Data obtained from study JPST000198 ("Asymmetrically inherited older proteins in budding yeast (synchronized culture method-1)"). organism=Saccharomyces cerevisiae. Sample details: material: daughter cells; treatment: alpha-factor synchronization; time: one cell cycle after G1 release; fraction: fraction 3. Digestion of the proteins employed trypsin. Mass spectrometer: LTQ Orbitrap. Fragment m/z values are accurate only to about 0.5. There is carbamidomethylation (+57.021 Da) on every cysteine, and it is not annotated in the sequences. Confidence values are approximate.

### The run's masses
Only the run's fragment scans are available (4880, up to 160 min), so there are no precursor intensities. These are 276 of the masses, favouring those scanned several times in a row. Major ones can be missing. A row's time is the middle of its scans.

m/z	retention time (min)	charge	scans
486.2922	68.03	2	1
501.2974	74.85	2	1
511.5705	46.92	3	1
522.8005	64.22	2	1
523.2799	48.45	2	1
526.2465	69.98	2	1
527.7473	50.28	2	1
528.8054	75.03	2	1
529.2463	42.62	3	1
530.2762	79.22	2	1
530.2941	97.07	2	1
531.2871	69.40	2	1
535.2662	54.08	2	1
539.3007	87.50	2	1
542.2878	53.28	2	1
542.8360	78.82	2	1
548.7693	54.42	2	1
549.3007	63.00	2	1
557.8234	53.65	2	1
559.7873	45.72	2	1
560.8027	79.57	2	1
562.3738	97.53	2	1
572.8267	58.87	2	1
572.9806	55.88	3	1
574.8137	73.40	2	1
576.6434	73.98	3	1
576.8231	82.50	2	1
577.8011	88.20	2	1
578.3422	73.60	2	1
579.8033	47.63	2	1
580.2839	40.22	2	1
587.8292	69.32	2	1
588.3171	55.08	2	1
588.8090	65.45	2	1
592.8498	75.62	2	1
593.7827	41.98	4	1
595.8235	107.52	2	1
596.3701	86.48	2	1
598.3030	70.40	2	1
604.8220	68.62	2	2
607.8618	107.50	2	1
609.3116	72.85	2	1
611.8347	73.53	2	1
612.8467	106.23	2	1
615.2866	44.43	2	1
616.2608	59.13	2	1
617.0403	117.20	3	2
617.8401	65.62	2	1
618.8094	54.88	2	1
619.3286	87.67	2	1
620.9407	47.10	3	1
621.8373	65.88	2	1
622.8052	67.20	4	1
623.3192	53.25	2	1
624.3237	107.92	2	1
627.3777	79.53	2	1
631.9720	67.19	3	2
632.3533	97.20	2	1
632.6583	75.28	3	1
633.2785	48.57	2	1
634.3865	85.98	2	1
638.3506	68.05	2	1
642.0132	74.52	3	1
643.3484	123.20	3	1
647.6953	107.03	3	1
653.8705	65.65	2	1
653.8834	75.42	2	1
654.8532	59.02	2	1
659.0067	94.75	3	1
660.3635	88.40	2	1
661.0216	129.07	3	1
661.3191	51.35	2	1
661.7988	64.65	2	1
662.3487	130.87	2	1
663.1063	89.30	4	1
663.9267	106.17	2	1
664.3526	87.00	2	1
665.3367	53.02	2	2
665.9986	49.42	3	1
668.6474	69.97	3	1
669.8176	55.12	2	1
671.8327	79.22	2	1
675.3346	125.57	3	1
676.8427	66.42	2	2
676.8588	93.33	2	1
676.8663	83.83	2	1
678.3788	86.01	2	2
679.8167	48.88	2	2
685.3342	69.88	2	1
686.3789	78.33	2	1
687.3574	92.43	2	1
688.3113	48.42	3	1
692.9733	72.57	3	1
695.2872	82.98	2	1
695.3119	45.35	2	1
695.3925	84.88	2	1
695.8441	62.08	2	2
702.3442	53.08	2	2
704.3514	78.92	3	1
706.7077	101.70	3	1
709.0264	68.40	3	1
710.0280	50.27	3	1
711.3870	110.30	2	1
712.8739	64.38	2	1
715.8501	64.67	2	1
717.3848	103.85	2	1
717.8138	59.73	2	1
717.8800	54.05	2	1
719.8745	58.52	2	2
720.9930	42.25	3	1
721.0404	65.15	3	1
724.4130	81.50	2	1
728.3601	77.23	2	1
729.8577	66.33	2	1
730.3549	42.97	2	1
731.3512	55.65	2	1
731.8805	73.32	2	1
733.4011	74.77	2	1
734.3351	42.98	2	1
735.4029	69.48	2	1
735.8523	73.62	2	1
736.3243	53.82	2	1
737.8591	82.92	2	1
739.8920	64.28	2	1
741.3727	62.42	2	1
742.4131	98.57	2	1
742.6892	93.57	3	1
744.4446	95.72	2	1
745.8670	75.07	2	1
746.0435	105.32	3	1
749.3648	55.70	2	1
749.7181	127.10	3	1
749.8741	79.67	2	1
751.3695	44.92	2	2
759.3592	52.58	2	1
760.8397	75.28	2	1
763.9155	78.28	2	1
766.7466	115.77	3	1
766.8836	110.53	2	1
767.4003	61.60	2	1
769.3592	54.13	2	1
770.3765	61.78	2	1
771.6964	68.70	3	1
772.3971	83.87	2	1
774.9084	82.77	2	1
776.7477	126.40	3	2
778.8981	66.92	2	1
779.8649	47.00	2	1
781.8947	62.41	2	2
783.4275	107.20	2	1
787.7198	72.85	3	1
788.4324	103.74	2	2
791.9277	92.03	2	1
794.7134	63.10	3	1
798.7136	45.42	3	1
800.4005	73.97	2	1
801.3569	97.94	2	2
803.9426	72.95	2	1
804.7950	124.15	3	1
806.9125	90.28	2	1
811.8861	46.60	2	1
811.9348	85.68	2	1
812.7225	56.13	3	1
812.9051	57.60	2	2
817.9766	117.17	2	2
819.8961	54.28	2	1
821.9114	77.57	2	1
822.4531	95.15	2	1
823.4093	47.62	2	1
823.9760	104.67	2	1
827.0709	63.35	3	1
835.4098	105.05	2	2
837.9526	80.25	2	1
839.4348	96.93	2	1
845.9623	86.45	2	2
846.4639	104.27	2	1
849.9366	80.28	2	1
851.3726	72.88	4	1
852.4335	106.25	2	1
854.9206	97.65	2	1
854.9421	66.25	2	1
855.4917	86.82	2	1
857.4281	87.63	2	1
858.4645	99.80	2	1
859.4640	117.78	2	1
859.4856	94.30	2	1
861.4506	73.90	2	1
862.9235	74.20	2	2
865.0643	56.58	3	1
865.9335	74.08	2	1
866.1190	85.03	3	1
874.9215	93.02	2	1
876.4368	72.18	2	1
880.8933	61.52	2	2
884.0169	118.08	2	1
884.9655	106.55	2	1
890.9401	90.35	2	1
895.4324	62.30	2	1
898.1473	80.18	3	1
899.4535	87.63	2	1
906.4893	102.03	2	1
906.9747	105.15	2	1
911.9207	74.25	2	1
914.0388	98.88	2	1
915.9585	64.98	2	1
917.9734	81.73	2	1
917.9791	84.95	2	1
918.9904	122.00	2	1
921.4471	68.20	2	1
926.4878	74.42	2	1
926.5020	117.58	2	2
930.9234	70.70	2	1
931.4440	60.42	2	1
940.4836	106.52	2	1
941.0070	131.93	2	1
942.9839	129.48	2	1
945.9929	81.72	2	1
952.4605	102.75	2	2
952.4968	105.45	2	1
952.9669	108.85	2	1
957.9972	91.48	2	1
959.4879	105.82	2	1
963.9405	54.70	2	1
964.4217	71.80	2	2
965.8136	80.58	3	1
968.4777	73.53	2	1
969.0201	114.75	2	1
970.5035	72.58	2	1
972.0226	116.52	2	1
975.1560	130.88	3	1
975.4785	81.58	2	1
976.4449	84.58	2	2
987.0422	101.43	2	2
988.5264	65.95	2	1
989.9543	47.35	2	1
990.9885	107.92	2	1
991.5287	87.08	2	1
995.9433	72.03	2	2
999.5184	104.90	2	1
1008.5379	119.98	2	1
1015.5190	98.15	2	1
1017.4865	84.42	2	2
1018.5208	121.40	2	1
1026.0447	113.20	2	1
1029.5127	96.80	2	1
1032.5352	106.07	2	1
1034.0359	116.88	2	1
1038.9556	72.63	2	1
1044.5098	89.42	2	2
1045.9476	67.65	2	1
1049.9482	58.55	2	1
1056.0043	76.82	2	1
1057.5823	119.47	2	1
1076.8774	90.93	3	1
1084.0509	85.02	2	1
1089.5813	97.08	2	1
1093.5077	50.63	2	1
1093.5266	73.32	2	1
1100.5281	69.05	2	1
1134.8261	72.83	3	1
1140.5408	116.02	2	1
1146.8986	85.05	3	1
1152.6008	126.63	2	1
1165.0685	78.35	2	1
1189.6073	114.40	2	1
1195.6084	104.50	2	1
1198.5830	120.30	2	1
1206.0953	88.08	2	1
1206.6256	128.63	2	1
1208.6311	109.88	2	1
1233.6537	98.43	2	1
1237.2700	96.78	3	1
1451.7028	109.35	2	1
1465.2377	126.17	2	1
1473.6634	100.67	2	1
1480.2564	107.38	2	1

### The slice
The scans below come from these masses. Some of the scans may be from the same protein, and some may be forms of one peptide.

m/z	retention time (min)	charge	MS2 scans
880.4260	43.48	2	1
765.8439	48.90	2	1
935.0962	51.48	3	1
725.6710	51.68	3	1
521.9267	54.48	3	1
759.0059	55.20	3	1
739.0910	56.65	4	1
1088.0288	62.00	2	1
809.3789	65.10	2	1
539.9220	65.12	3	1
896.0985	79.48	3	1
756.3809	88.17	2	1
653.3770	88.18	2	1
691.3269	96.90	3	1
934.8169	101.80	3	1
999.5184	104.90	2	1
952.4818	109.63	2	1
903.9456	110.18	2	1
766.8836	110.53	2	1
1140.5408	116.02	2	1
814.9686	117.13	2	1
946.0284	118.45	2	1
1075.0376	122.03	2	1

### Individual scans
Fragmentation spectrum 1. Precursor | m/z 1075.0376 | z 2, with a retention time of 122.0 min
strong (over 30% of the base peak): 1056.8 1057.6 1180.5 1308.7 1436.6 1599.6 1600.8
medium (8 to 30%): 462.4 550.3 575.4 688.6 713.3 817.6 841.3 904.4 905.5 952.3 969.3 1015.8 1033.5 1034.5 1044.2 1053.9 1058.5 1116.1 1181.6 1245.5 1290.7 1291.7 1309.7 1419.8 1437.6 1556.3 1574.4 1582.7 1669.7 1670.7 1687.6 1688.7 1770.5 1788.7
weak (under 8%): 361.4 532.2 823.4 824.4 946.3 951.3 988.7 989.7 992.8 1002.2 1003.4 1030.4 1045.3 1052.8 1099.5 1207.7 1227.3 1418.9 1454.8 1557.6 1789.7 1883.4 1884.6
Suggested sequence: FSDSIYQQFESEILTLTK - very strong
From: SAGA complex subunit SPT20 (SPT20, P50875)
Annotation:
361.4	y3
462.4	y4
532.2	b5-H2O
550.3	b5
575.4	y5
688.6	y6
713.3	b6
817.6	y7
823.4	b7-H2O
824.4	b7-NH3
841.3	b7
904.4	y8
905.5	y8 13C
951.3	b8-H2O
952.3	b8-NH3
969.3	b8
1033.5	y9
1034.5	y9 13C
1099.5	b9-NH3
1180.5	y10
1181.6	y10 13C
1227.3	b10-H2O
1245.5	b10
1290.7	y11-H2O
1291.7	y11-H2O 13C
1308.7	y11
1309.7	y11 13C
1436.6	y12
1437.6	y12 13C
1557.6	b13-NH3
1574.4	b13
1582.7	y13-NH3
1599.6	y13
1600.8	y13 13C
1669.7	b14-H2O
1687.6	b14
1688.7	b14 13C
1770.5	b15-H2O
1788.7	b15
1789.7	b15 13C

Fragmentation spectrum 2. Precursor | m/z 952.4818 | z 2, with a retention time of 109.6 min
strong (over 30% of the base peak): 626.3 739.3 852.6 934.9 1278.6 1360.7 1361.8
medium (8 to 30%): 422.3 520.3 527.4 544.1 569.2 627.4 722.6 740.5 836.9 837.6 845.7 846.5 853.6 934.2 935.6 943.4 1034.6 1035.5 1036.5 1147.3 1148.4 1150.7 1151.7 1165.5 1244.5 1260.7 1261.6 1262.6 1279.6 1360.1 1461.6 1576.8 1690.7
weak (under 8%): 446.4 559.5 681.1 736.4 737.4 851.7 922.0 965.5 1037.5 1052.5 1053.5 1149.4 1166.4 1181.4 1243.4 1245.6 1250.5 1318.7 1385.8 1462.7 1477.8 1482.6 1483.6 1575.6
Suggested sequence: NVDNTPLNALLLGFCDK - very strong
From: Meiotic sister-chromatid recombination protein 6, mitochondrial (MSC6, Q08818)
Annotation:
422.3	y3
527.4	b5-NH3
544.1	b5
569.2	y4
626.3	y5
627.4	y5 13C
681.1	y12++
736.4	b7-H2O
737.4	b7-NH3
739.3	y6
740.5	y6 13C
852.6	y7
853.6	y7 13C
943.4	precursor-H2O++
965.5	y8
1034.6	b10-H2O
1035.5	b10-NH3
1052.5	b10
1053.5	b10 13C
1150.7	y10
1151.7	y10 13C
1165.5	b11
1166.4	b11 13C
1260.7	b12-H2O
1261.6	b12-NH3
1262.6	b12-NH3 13C
1278.6	b12
1279.6	b12 13C
1318.7	b13-NH3
1360.7	y12
1361.8	y12 13C
1461.6	y13
1462.7	y13 13C
1482.6	b14
1483.6	b14 13C
1575.6	y14
1576.8	y14 13C
1690.7	y15

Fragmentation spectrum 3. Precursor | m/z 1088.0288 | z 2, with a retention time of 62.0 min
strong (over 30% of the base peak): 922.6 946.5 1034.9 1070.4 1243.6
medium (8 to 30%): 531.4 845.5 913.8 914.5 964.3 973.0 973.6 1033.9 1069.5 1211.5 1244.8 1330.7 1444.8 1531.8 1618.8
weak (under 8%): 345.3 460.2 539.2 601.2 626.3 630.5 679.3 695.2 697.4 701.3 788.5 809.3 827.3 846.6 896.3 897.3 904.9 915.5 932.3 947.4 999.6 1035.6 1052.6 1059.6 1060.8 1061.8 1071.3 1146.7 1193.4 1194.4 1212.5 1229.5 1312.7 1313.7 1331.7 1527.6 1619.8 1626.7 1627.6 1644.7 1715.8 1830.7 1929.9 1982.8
Suggested sequence: ETTPQSSNSPSITGSAVADVAR - very strong
From: Auxilin-like clathrin uncoating factor SWA2 (SWA2, Q06677)
Annotation:
345.3	y3
460.2	y4
531.4	y5
539.2	b5-H2O
626.3	b6-H2O
630.5	y6
701.3	y7
788.5	y8
845.5	y9 or b8
913.8	y19-H2O++
914.5	b9-H2O
922.6	y19++
932.3	b9
946.5	y10
947.4	y10 13C
964.3	y20-H2O++
973.0	y20++
1059.6	y11
1146.7	y12
1211.5	b12-H2O
1229.5	b12
1243.6	y13
1244.8	y13 13C
1330.7	y14 or b13
1444.8	y15
1527.6	b16-H2O
1531.8	y16
1618.8	y17
1619.8	y17 13C
1626.7	b17-H2O
1644.7	b17
1715.8	b18
1929.9	b20
1982.8	b21-H2O

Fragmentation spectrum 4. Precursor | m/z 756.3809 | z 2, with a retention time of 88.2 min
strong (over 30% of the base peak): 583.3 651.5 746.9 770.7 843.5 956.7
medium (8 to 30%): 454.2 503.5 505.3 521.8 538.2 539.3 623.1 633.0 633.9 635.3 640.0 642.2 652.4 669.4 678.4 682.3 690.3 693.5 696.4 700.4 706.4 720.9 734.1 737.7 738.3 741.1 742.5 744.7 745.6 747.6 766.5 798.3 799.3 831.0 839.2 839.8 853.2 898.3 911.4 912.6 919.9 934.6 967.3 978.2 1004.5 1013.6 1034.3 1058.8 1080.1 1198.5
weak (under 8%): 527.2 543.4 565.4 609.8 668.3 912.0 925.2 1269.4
Suggested sequence: ELANQIFIECFK - very strong
From: ATP-dependent RNA helicase ROK1 (ROK1, P45818)
Annotation:
454.2	y3
565.4	y4-H2O
583.3	y4
635.3	y10++
651.5	b6-H2O
669.4	b6
696.4	y5
746.9	precursor-H2O++
843.5	y6
956.7	y7

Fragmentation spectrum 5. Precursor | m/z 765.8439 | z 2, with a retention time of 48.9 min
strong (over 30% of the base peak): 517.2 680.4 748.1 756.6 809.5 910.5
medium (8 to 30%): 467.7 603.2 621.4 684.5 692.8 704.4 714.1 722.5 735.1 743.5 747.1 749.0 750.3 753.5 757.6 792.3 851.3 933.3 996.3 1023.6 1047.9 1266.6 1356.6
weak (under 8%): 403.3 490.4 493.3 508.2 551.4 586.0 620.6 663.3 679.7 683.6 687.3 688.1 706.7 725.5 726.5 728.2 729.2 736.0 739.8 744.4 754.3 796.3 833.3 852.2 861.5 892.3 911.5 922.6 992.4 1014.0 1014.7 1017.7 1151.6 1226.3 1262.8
Suggested sequence: YTDQITEYNNNR - very strong
From: tRNA ligase (TRL1, P09880)
Annotation:
403.3	y3
490.4	b4-H2O
508.2	b4
517.2	y4
621.4	b5
663.3	y5-NH3
680.4	y5
684.5	y11++
704.4	b6-H2O
722.5	b6
756.6	precursor-H2O++
809.5	y6
910.5	y7
911.5	y7 13C
1023.6	y8
1151.6	y9
1266.6	y10
1356.6	b11

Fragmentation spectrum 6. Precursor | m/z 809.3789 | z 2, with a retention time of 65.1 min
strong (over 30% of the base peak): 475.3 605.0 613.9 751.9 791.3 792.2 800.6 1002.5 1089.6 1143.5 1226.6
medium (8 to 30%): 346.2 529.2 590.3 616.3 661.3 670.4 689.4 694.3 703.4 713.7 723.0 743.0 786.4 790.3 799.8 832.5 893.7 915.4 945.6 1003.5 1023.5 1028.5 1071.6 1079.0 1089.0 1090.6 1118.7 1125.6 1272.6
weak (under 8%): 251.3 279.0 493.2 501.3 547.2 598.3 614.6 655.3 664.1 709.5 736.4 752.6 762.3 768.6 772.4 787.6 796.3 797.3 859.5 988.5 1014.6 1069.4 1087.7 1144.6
Suggested sequence: DYIHSGLELDEGNR - very strong
From: Saccharolysin (PRD1, P25375)
Annotation:
251.3	a2
346.2	y3
475.3	y4
501.3	a4
529.2	b4
590.3	y5
598.3	b5-H2O
605.0	y11-H2O++
613.9	y11++
616.3	b5
655.3	b6-H2O
661.3	y12-H2O++
670.4	y12++
703.4	y6
743.0	y13-H2O++
751.9	y13++
786.4	b7
787.6	b7 13C
800.6	precursor-H2O++
832.5	y7
915.4	b8
945.6	y8
1002.5	y9
1003.5	y9 13C
1028.5	b9
1071.6	y10-H2O
1089.6	y10
1090.6	y10 13C
1125.6	b10-H2O
1143.5	b10
1144.6	b10 13C
1226.6	y11
1272.6	b11

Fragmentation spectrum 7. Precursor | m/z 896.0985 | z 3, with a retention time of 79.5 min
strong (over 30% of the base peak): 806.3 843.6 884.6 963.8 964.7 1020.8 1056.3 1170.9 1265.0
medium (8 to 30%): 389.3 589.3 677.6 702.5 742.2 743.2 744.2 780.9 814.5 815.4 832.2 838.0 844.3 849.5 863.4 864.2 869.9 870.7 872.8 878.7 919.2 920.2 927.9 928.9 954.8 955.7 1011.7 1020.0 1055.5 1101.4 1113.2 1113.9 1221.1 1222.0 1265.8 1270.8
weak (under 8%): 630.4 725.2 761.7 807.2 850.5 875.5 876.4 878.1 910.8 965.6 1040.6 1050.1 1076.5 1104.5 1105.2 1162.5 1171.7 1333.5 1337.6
Suggested sequence: GTSTDDAIAEDKENFKDFLSINQK - very strong
From: Protein EMP47 (EMP47, P43555)
Annotation:
389.3	y3
589.3	y5
630.4	b7-H2O
677.6	y11++
702.5	y6
742.2	y12++
780.9	y20+++
806.3	y13++
814.5	y21+++ or b9-H2O
832.2	b9
843.6	y22+++
849.5	y7
850.5	y7 13C
863.4	y14++
919.2	y15-H2O++ or b17++
927.9	y15++
963.8	y16++
1020.0	y17++
1040.6	b19-H2O++
1055.5	y18++
1076.5	b11
1113.2	y19++
1170.9	y20++
1221.1	y21++
1265.0	y22++
1270.8	b23++
1333.5	b13

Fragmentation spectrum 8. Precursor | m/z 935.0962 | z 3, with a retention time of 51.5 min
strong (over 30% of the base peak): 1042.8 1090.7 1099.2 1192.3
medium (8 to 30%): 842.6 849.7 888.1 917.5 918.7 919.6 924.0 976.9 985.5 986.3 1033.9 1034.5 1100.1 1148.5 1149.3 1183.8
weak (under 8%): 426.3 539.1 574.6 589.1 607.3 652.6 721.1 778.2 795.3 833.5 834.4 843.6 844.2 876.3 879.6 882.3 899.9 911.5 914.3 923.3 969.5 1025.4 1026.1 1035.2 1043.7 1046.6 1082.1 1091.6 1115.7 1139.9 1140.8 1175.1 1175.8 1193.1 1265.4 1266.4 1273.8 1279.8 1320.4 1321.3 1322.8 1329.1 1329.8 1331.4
Suggested sequence: AADYSVINGNDENHKEDNNESQIVK - very strong
From: ATP-dependent RNA helicase ROK1 (ROK1, P45818)
Annotation:
607.3	b6
721.1	y12++
778.2	y13++
842.6	y14++
849.7	y22+++
879.6	b16++
888.1	y23+++
899.9	y15++
976.9	y17-NH3++ or y17-H2O++
1033.9	y18-H2O++ or y18-NH3++
1042.8	y18++
1046.6	y9
1099.2	y19++
1148.5	y20++
1175.8	y10
1192.3	y21++
1273.8	y22++
1279.8	b23++
1329.1	b24++

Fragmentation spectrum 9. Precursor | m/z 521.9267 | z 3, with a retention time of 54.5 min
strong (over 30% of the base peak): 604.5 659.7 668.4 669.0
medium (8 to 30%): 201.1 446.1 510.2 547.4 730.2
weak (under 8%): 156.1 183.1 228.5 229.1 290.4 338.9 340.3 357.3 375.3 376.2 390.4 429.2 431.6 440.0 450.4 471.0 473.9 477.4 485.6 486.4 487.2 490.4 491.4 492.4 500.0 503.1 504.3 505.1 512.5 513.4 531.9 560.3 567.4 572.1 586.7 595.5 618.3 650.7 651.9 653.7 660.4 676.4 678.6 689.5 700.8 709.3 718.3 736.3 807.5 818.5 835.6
Suggested sequence: DIQNFKEENALDK - very strong
From: Inositol-3-phosphate synthase (INO1, P11986)
Annotation:
201.1	a2
229.1	b2
375.3	y3
446.1	y4 or y11+++
473.9	y8++
547.4	y9++
560.3	y5
604.5	y10++
668.4	y11++

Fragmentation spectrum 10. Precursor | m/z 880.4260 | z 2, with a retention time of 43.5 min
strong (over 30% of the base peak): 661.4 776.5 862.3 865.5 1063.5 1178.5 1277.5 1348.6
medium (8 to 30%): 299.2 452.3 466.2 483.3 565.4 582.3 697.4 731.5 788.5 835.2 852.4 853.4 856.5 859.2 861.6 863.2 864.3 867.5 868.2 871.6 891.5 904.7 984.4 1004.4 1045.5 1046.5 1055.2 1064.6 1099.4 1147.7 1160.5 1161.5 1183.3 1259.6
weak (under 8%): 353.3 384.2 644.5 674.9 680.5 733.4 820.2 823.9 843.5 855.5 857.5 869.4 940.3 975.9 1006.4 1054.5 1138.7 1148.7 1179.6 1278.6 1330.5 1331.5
Suggested sequence: IANIAVDGDDDNGTNKK - very strong
From: Vacuolar protein sorting-associated protein 74 (VPS74, Q06385)
Annotation:
299.2	b3
384.2	a4
466.2	b5-NH3
483.3	b5
565.4	b6-NH3
582.3	b6
661.4	y6
674.9	y13++
697.4	b7
731.5	y14++
776.5	y7
788.5	y15++
823.9	y16++
852.4	b9-NH3
869.4	b9
871.6	precursor-H2O++
891.5	y8
984.4	b10
1006.4	y9
1045.5	y10-H2O
1046.5	y10-H2O 13C
1063.5	y10
1064.6	y10 13C
1099.4	b11
1160.5	y11-H2O
1178.5	y11
1179.6	y11 13C
1277.5	y12
1278.6	y12 13C
1330.5	y13-H2O
1348.6	y13

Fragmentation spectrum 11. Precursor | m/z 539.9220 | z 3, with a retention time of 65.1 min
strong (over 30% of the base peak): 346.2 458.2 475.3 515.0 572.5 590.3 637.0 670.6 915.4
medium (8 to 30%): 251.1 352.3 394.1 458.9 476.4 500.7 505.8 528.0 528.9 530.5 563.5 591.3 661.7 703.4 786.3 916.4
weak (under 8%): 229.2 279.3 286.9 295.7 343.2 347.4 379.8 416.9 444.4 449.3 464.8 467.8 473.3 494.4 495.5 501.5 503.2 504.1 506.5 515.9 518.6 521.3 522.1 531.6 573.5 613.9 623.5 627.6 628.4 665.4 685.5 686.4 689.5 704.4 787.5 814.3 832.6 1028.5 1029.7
Same neutral mass as scan 6, in a different charge state and at about the same time. The peaks in common include scan 6's b9, y3, y4, y5, y6, y7, y11++ and y12++.
Suggested sequence: DYIHSGLELDEGNR - very strong
From: Saccharolysin (PRD1, P25375)
Annotation:
251.1	a2
279.3	b2
295.7	y5++
346.2	y3
352.3	y6++
394.1	b7++
416.9	y7++
458.2	b8++
473.3	y8++
475.3	y4
476.4	y4 13C
505.8	b9-H2O++
515.0	b9++
563.5	b10-H2O++
572.5	b10++
590.3	y5
591.3	y5 13C
613.9	y11++
637.0	b11++
665.4	b12++
670.6	y12++
685.5	y6-H2O
703.4	y6
704.4	y6 13C
786.3	b7
787.5	b7 13C
832.6	y7
915.4	b8
916.4	b8 13C
1028.5	b9
1029.7	b9 13C

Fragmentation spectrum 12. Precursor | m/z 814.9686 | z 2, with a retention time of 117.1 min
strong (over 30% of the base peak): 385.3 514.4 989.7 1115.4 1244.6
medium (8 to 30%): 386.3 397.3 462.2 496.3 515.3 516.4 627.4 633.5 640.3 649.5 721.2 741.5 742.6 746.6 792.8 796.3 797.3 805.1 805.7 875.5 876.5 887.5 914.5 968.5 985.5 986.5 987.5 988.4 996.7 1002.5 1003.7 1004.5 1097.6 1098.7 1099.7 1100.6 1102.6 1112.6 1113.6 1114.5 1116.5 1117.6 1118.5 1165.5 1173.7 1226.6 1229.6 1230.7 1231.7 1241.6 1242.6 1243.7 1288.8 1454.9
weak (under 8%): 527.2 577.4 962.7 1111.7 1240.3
Suggested sequence: IGVADAINELLEPIR[+6.0201] - strong
From: Tyrosine--tRNA ligase, cytoplasmic (TYS1, P36421)
Annotation:
527.2	b6
633.5	y5
640.3	b7
746.6	y6
875.5	y7
989.7	y8
996.7	b10
1102.6	y9
1173.7	y10
1288.8	y11

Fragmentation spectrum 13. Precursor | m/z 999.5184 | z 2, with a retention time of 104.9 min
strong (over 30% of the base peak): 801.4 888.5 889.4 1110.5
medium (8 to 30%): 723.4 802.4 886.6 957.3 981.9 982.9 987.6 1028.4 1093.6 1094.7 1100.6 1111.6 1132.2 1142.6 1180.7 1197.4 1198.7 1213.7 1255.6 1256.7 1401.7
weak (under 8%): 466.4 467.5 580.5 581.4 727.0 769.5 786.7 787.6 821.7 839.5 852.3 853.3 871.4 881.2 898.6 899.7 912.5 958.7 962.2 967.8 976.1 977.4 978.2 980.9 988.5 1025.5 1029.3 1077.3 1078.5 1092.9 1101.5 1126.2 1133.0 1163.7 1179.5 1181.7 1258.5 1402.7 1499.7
Suggested sequence: NLQQLGMLLVSPGLDEDR - strong
From: Down-regulator of invasive growth 2 (DIG2, Q03373)
Annotation:
466.4	b4-H2O
580.5	b5-NH3
801.4	y7
802.4	y7 13C
871.4	y8-NH3
888.5	y8
889.4	y8 13C
898.6	b8
899.7	b8 13C
987.6	y9
988.5	y9 13C
1093.6	b10-NH3
1100.6	y10
1101.5	y10 13C
1110.5	b10
1111.6	b10 13C
1180.7	b11-NH3
1181.7	b11-NH3 13C
1213.7	y11
1401.7	y13
1402.7	y13 13C

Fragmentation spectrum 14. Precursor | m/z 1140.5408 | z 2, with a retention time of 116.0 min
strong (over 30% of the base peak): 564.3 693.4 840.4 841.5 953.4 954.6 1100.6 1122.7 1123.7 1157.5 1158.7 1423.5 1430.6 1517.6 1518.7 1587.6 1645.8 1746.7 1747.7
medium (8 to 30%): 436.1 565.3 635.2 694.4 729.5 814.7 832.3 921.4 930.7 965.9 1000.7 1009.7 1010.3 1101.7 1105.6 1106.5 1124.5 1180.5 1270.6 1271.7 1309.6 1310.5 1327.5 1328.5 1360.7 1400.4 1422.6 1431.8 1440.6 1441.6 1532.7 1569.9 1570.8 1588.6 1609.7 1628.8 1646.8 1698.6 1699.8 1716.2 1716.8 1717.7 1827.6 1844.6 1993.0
Suggested sequence: FDSAITQSCLGFLFEQFNR - very strong
From: Putative carboxymethylenebutenolidase (YDL086W, Q07505)
Annotation:
436.1	y3
564.3	y4
565.3	y4 13C
635.2	b6
693.4	y5
694.4	y5 13C
832.3	b8-H2O
840.4	y6
841.5	y6 13C
930.7	y15++
953.4	y7
965.9	y16++
1000.7	y17-H2O++
1009.7	y17++
1010.3	b9
1100.6	y8
1101.7	y8 13C
1105.6	b10-H2O
1106.5	b10-H2O 13C
1157.5	y9
1158.7	y9 13C
1180.5	b11
1270.6	y10
1309.6	b12-H2O
1327.5	b12
1328.5	b12 13C
1422.6	b13-H2O
1430.6	y11
1431.8	y11 13C
1440.6	b13
1441.6	b13 13C
1517.6	y12
1518.7	y12 13C
1587.6	b14
1588.6	b14 13C
1628.8	y13-NH3
1645.8	y13
1646.8	y13 13C
1716.8	b15
1717.7	b15 13C
1746.7	y14
1747.7	y14 13C
1844.6	b16

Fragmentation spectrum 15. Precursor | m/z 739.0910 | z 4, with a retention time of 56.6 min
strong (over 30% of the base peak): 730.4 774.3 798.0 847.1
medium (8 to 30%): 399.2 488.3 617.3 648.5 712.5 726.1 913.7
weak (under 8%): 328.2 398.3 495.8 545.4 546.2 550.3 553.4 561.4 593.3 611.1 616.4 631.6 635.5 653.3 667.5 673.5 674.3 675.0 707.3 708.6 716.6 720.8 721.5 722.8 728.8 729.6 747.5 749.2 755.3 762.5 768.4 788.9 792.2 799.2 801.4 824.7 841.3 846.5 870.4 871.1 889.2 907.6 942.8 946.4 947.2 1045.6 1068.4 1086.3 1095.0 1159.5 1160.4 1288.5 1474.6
Suggested sequence: QSEAFAGQNEDEADLKDDGSVVSGSNKR - very strong
From: Protein TOM71 (TOM71, P38825)
Annotation:
398.3	b4-H2O
399.2	b4-NH3 or y3-H2O
488.3	y14+++
495.8	y10++
546.2	b5-NH3
561.4	y5
616.4	b6-H2O
617.3	b6-NH3
648.5	y6
712.5	y20+++
730.4	y7-NH3
747.5	y7
774.3	y22+++
788.9	y15++
798.0	y23+++
801.4	b8-H2O
824.7	y16++
846.5	y8
847.1	y24+++
889.2	y17++
913.7	y26+++
946.4	y18++
1288.5	b12-H2O
1474.6	b14-H2O

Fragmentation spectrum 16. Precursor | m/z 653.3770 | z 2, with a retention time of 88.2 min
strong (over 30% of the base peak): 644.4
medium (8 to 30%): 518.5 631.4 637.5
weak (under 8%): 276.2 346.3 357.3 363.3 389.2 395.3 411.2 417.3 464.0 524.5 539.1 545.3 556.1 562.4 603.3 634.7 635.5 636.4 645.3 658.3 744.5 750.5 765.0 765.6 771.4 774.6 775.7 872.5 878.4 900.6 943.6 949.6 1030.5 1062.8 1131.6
Suggested sequence: QDLAQIIELTR[+6.0201] - very strong
From: Aldehyde dehydrogenase [NAD(P)+] 2 (ALD3, P54114)
Annotation:
395.3	y3
411.2	b4-NH3
524.5	y4
637.5	y5
644.4	precursor-H2O++
750.5	y6
765.6	b7-NH3
949.6	y8
1062.8	y9

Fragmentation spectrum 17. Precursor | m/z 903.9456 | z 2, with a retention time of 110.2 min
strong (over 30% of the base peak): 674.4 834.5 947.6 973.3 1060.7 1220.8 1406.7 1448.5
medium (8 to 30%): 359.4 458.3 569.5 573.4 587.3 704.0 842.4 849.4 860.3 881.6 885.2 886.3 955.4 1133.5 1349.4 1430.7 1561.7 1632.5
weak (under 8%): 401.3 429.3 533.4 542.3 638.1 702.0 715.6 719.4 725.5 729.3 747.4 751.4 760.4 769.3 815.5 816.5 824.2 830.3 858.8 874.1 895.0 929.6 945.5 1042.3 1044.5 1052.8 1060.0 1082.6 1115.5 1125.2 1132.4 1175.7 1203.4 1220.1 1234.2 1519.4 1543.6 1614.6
Suggested sequence: TGELWCLICTDVLAR - very strong
From: ATP-dependent RNA helicase ROK1 (ROK1, P45818)
Annotation:
359.4	y3
401.3	b4
458.3	y4
569.5	b5-H2O
573.4	y5
587.3	b5
674.4	y6
704.0	y11++
719.4	a6
729.3	b6-H2O
747.4	b6
760.4	y12++
834.5	y7
842.4	b7-H2O
860.3	b7
895.0	precursor-H2O++
929.6	y8-H2O
945.5	a8
947.6	y8
955.4	b8-H2O
973.3	b8
1060.7	y9
1115.5	b9-H2O
1133.5	b9
1220.8	y10
1349.4	b11
1406.7	y11
1430.7	b12-H2O
1448.5	b12
1543.6	b13-H2O
1561.7	b13
1632.5	b14

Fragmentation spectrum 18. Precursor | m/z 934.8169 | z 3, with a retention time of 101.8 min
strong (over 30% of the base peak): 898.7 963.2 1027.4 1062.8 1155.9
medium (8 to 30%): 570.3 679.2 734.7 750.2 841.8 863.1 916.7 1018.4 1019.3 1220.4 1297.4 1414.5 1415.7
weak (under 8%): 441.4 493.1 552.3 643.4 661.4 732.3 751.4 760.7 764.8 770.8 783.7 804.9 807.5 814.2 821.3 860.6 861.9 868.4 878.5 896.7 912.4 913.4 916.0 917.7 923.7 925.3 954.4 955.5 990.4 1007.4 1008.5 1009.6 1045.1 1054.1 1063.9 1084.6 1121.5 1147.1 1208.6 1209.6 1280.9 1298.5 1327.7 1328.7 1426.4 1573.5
Suggested sequence: DTFEWAQENDVPVIVVSSGMKPIIK - strong
From: Polyol phosphate phosphatase PYP1 (PYP1, P53981)
Annotation:
493.1	b4
679.2	b5
732.3	b6-H2O
734.7	y14++
750.2	b6
841.8	y16++
863.1	y23+++
878.5	b7
898.7	y17++
963.2	y18++
990.4	b8-NH3
1007.4	b8
1008.5	b8 13C
1018.4	y19-H2O++ or y19-NH3++
1027.4	y19++
1062.8	y20++
1121.5	b9
1155.9	y21++
1220.4	y22++
1328.7	b24++
1414.5	b12-H2O
1415.7	b12-H2O 13C

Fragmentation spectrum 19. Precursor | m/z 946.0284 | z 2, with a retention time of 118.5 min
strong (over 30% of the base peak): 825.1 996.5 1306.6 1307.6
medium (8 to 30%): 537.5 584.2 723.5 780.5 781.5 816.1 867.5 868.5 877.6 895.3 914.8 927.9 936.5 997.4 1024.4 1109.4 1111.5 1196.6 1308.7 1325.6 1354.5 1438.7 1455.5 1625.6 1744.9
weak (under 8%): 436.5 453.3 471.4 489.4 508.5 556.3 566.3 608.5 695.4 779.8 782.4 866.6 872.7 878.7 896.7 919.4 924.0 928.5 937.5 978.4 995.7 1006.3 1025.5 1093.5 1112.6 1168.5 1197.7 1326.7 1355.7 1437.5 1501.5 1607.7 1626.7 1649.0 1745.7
Suggested sequence: IEPIIESIESGWTGILK[+6.0201] - very strong
From: Glucan endo-1,3-beta-D-glucosidase 1 (DSE4, P53753)
Annotation:
453.3	b4
537.5	y5
566.3	b5
695.4	b6
723.5	y6
780.5	y7
781.5	y7 13C
816.1	y15-H2O++
825.1	y15++
867.5	y8
868.5	y8 13C
895.3	b8
978.4	y9-H2O
996.5	y9
997.4	y9 13C
1006.3	b9-H2O
1024.4	b9
1025.5	b9 13C
1093.5	b10-H2O
1109.4	y10
1111.5	b10
1112.6	b10 13C
1168.5	b11
1196.6	y11
1197.7	y11 13C
1325.6	y12
1326.7	y12 13C
1354.5	b12
1437.5	b13-H2O
1438.7	y13
1455.5	b13
1607.7	b15-H2O
1625.6	b15
1626.7	b15 13C
1649.0	y15

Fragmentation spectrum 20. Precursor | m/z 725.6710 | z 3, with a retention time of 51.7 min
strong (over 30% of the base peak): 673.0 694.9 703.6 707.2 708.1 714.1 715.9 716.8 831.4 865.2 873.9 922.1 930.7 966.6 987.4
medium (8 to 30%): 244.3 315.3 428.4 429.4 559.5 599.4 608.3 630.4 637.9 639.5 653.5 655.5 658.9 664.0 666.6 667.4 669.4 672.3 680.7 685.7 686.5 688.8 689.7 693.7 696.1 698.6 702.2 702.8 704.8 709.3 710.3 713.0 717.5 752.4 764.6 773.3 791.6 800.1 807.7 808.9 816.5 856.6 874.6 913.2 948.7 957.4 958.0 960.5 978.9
Suggested sequence: SNNLDQDNKDAENSAMLAPK - very strong
From: Vacuolar protein sorting-associated protein 52 (VPS52, P39904)
Annotation:
244.3	y2
315.3	y3
428.4	y4
429.4	b4
559.5	y5
608.3	b11++
630.4	y6
637.9	y12++
672.3	b6
673.0	b12++
694.9	y13++
717.5	y7
752.4	y14++
773.3	b14++
808.9	b15++
816.5	y15++
831.4	y8
873.9	y16++
930.7	y17++ or b17++
960.5	y9
966.6	b18++
987.4	y18++

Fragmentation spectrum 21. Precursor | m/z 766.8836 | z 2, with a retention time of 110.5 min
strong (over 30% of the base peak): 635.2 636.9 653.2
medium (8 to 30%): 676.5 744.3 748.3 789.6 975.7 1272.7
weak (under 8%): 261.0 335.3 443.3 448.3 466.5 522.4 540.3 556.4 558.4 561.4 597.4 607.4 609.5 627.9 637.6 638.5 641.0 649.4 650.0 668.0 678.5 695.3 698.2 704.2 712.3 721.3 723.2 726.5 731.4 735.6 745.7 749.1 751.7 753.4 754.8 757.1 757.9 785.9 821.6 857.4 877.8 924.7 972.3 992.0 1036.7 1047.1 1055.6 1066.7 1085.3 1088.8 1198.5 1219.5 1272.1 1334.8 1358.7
Suggested sequence: MEPSLWLDLLCR - very strong
From: DUB-associated factor 1 (DUF1, Q99247)
Annotation:
335.3	y2
448.3	y3
540.3	b5-H2O
558.4	b5
561.4	y4
636.9	y10++
676.5	y5
726.5	b6-H2O
744.3	b6
789.6	y6
857.4	b7
972.3	b8
975.7	y7
1088.8	y8
1198.5	b10
1272.7	y10

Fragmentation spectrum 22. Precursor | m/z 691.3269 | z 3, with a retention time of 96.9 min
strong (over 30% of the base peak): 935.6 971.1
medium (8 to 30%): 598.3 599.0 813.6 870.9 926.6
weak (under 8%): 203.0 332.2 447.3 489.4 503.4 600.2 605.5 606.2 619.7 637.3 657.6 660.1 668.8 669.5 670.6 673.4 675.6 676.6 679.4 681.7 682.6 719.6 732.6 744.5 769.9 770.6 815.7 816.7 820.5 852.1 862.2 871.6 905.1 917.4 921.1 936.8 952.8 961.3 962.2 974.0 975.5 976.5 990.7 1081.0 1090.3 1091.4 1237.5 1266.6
Suggested sequence: MAEDSTTVMNFLNDLKDK - very strong
From: Saccharolysin (PRD1, P25375)
Annotation:
619.7	y10++
719.6	y12++
769.9	y13++
813.6	y14++
870.9	y15++
926.6	y16-H2O++
935.6	y16++
962.2	y17-H2O++
971.1	y17++
975.5	y8-NH3
976.5	y8-NH3 13C

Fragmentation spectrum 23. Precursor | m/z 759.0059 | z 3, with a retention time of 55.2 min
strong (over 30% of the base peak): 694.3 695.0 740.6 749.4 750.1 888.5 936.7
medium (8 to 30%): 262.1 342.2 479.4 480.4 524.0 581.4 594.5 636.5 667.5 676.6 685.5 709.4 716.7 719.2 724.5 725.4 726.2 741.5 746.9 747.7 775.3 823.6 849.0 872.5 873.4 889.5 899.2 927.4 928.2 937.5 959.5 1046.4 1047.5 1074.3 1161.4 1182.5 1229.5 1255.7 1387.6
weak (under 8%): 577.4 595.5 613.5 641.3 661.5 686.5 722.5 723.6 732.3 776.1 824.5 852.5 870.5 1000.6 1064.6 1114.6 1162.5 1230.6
Suggested sequence: AGFKPEEEPEDSSYDDFGKK - very strong
From: Histone deacetylase HOS3 (HOS3, Q02959)
Annotation:
479.4	y4
524.0	y9++
577.4	y5-NH3
581.4	y10++
594.5	y5
595.5	y5 13C
613.5	b6-NH3
667.5	y17+++
685.5	y12-H2O++
694.3	y12++
709.4	y6
716.7	y18+++
750.1	y13-H2O++
823.6	y14++
870.5	b8-H2O
872.5	y7
873.4	y7 13C
888.5	b8
889.5	b8 13C
899.2	b16++
936.7	y16++
959.5	y8
1000.6	y17++
1046.4	y9
1047.5	y9 13C
1074.3	y18++
1114.6	b10
1161.4	y10
1162.5	y10 13C
1229.5	b11
1230.6	b11 13C
1387.6	y12

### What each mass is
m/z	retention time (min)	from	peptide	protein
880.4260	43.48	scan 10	IANIAVDGDDDNGTNKK	VPS74
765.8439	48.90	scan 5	YTDQITEYNNNR	TRL1
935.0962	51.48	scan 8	AADYSVINGNDENHKEDNNESQIVK	ROK1
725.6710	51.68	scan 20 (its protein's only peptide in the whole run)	SNNLDQDNKDAENSAMLAPK	VPS52 (rests on one peptide)
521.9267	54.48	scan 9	DIQNFKEENALDK	INO1
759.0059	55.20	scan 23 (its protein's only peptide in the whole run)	AGFKPEEEPEDSSYDDFGKK	HOS3 (rests on one peptide)
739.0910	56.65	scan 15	QSEAFAGQNEDEADLKDDGSVVSGSNKR	TOM71
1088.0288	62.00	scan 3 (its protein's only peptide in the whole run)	ETTPQSSNSPSITGSAVADVAR	SWA2 (rests on one peptide)
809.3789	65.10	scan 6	DYIHSGLELDEGNR	PRD1
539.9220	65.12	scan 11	DYIHSGLELDEGNR	PRD1
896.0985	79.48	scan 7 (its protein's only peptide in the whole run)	GTSTDDAIAEDKENFKDFLSINQK	EMP47 (rests on one peptide)
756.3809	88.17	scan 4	ELANQIFIECFK	ROK1
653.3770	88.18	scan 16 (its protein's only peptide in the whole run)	QDLAQIIELTR[+6.0201]	ALD3 (rests on one peptide)
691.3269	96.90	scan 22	MAEDSTTVMNFLNDLKDK	PRD1
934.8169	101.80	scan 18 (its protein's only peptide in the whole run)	DTFEWAQENDVPVIVVSSGMKPIIK	PYP1 (rests on one peptide)
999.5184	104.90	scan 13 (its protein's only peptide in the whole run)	NLQQLGMLLVSPGLDEDR	DIG2 (rests on one peptide)
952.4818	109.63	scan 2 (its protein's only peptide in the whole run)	NVDNTPLNALLLGFCDK	MSC6 (rests on one peptide)
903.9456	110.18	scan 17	TGELWCLICTDVLAR	ROK1
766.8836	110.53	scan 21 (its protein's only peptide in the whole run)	MEPSLWLDLLCR	DUF1 (rests on one peptide)
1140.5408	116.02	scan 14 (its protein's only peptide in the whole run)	FDSAITQSCLGFLFEQFNR	YDL086W (rests on one peptide)
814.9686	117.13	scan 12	IGVADAINELLEPIR[+6.0201]	TYS1
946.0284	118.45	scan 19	IEPIIESIESGWTGILK[+6.0201]	DSE4
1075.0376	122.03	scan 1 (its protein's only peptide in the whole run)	FSDSIYQQFESEILTLTK	SPT20 (rests on one peptide)

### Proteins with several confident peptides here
- Scans 4, 8 and 17: 3 peptides of ATP-dependent RNA helicase ROK1 (ROK1, P45818). These scans cover residues 23-47, 203-214 and 420-434 of its 564 residues.
- Scans 6, 11 and 22: 2 peptides of Saccharolysin (PRD1, P25375). These scans cover residues 165-178 and 306-323 of its 712 residues.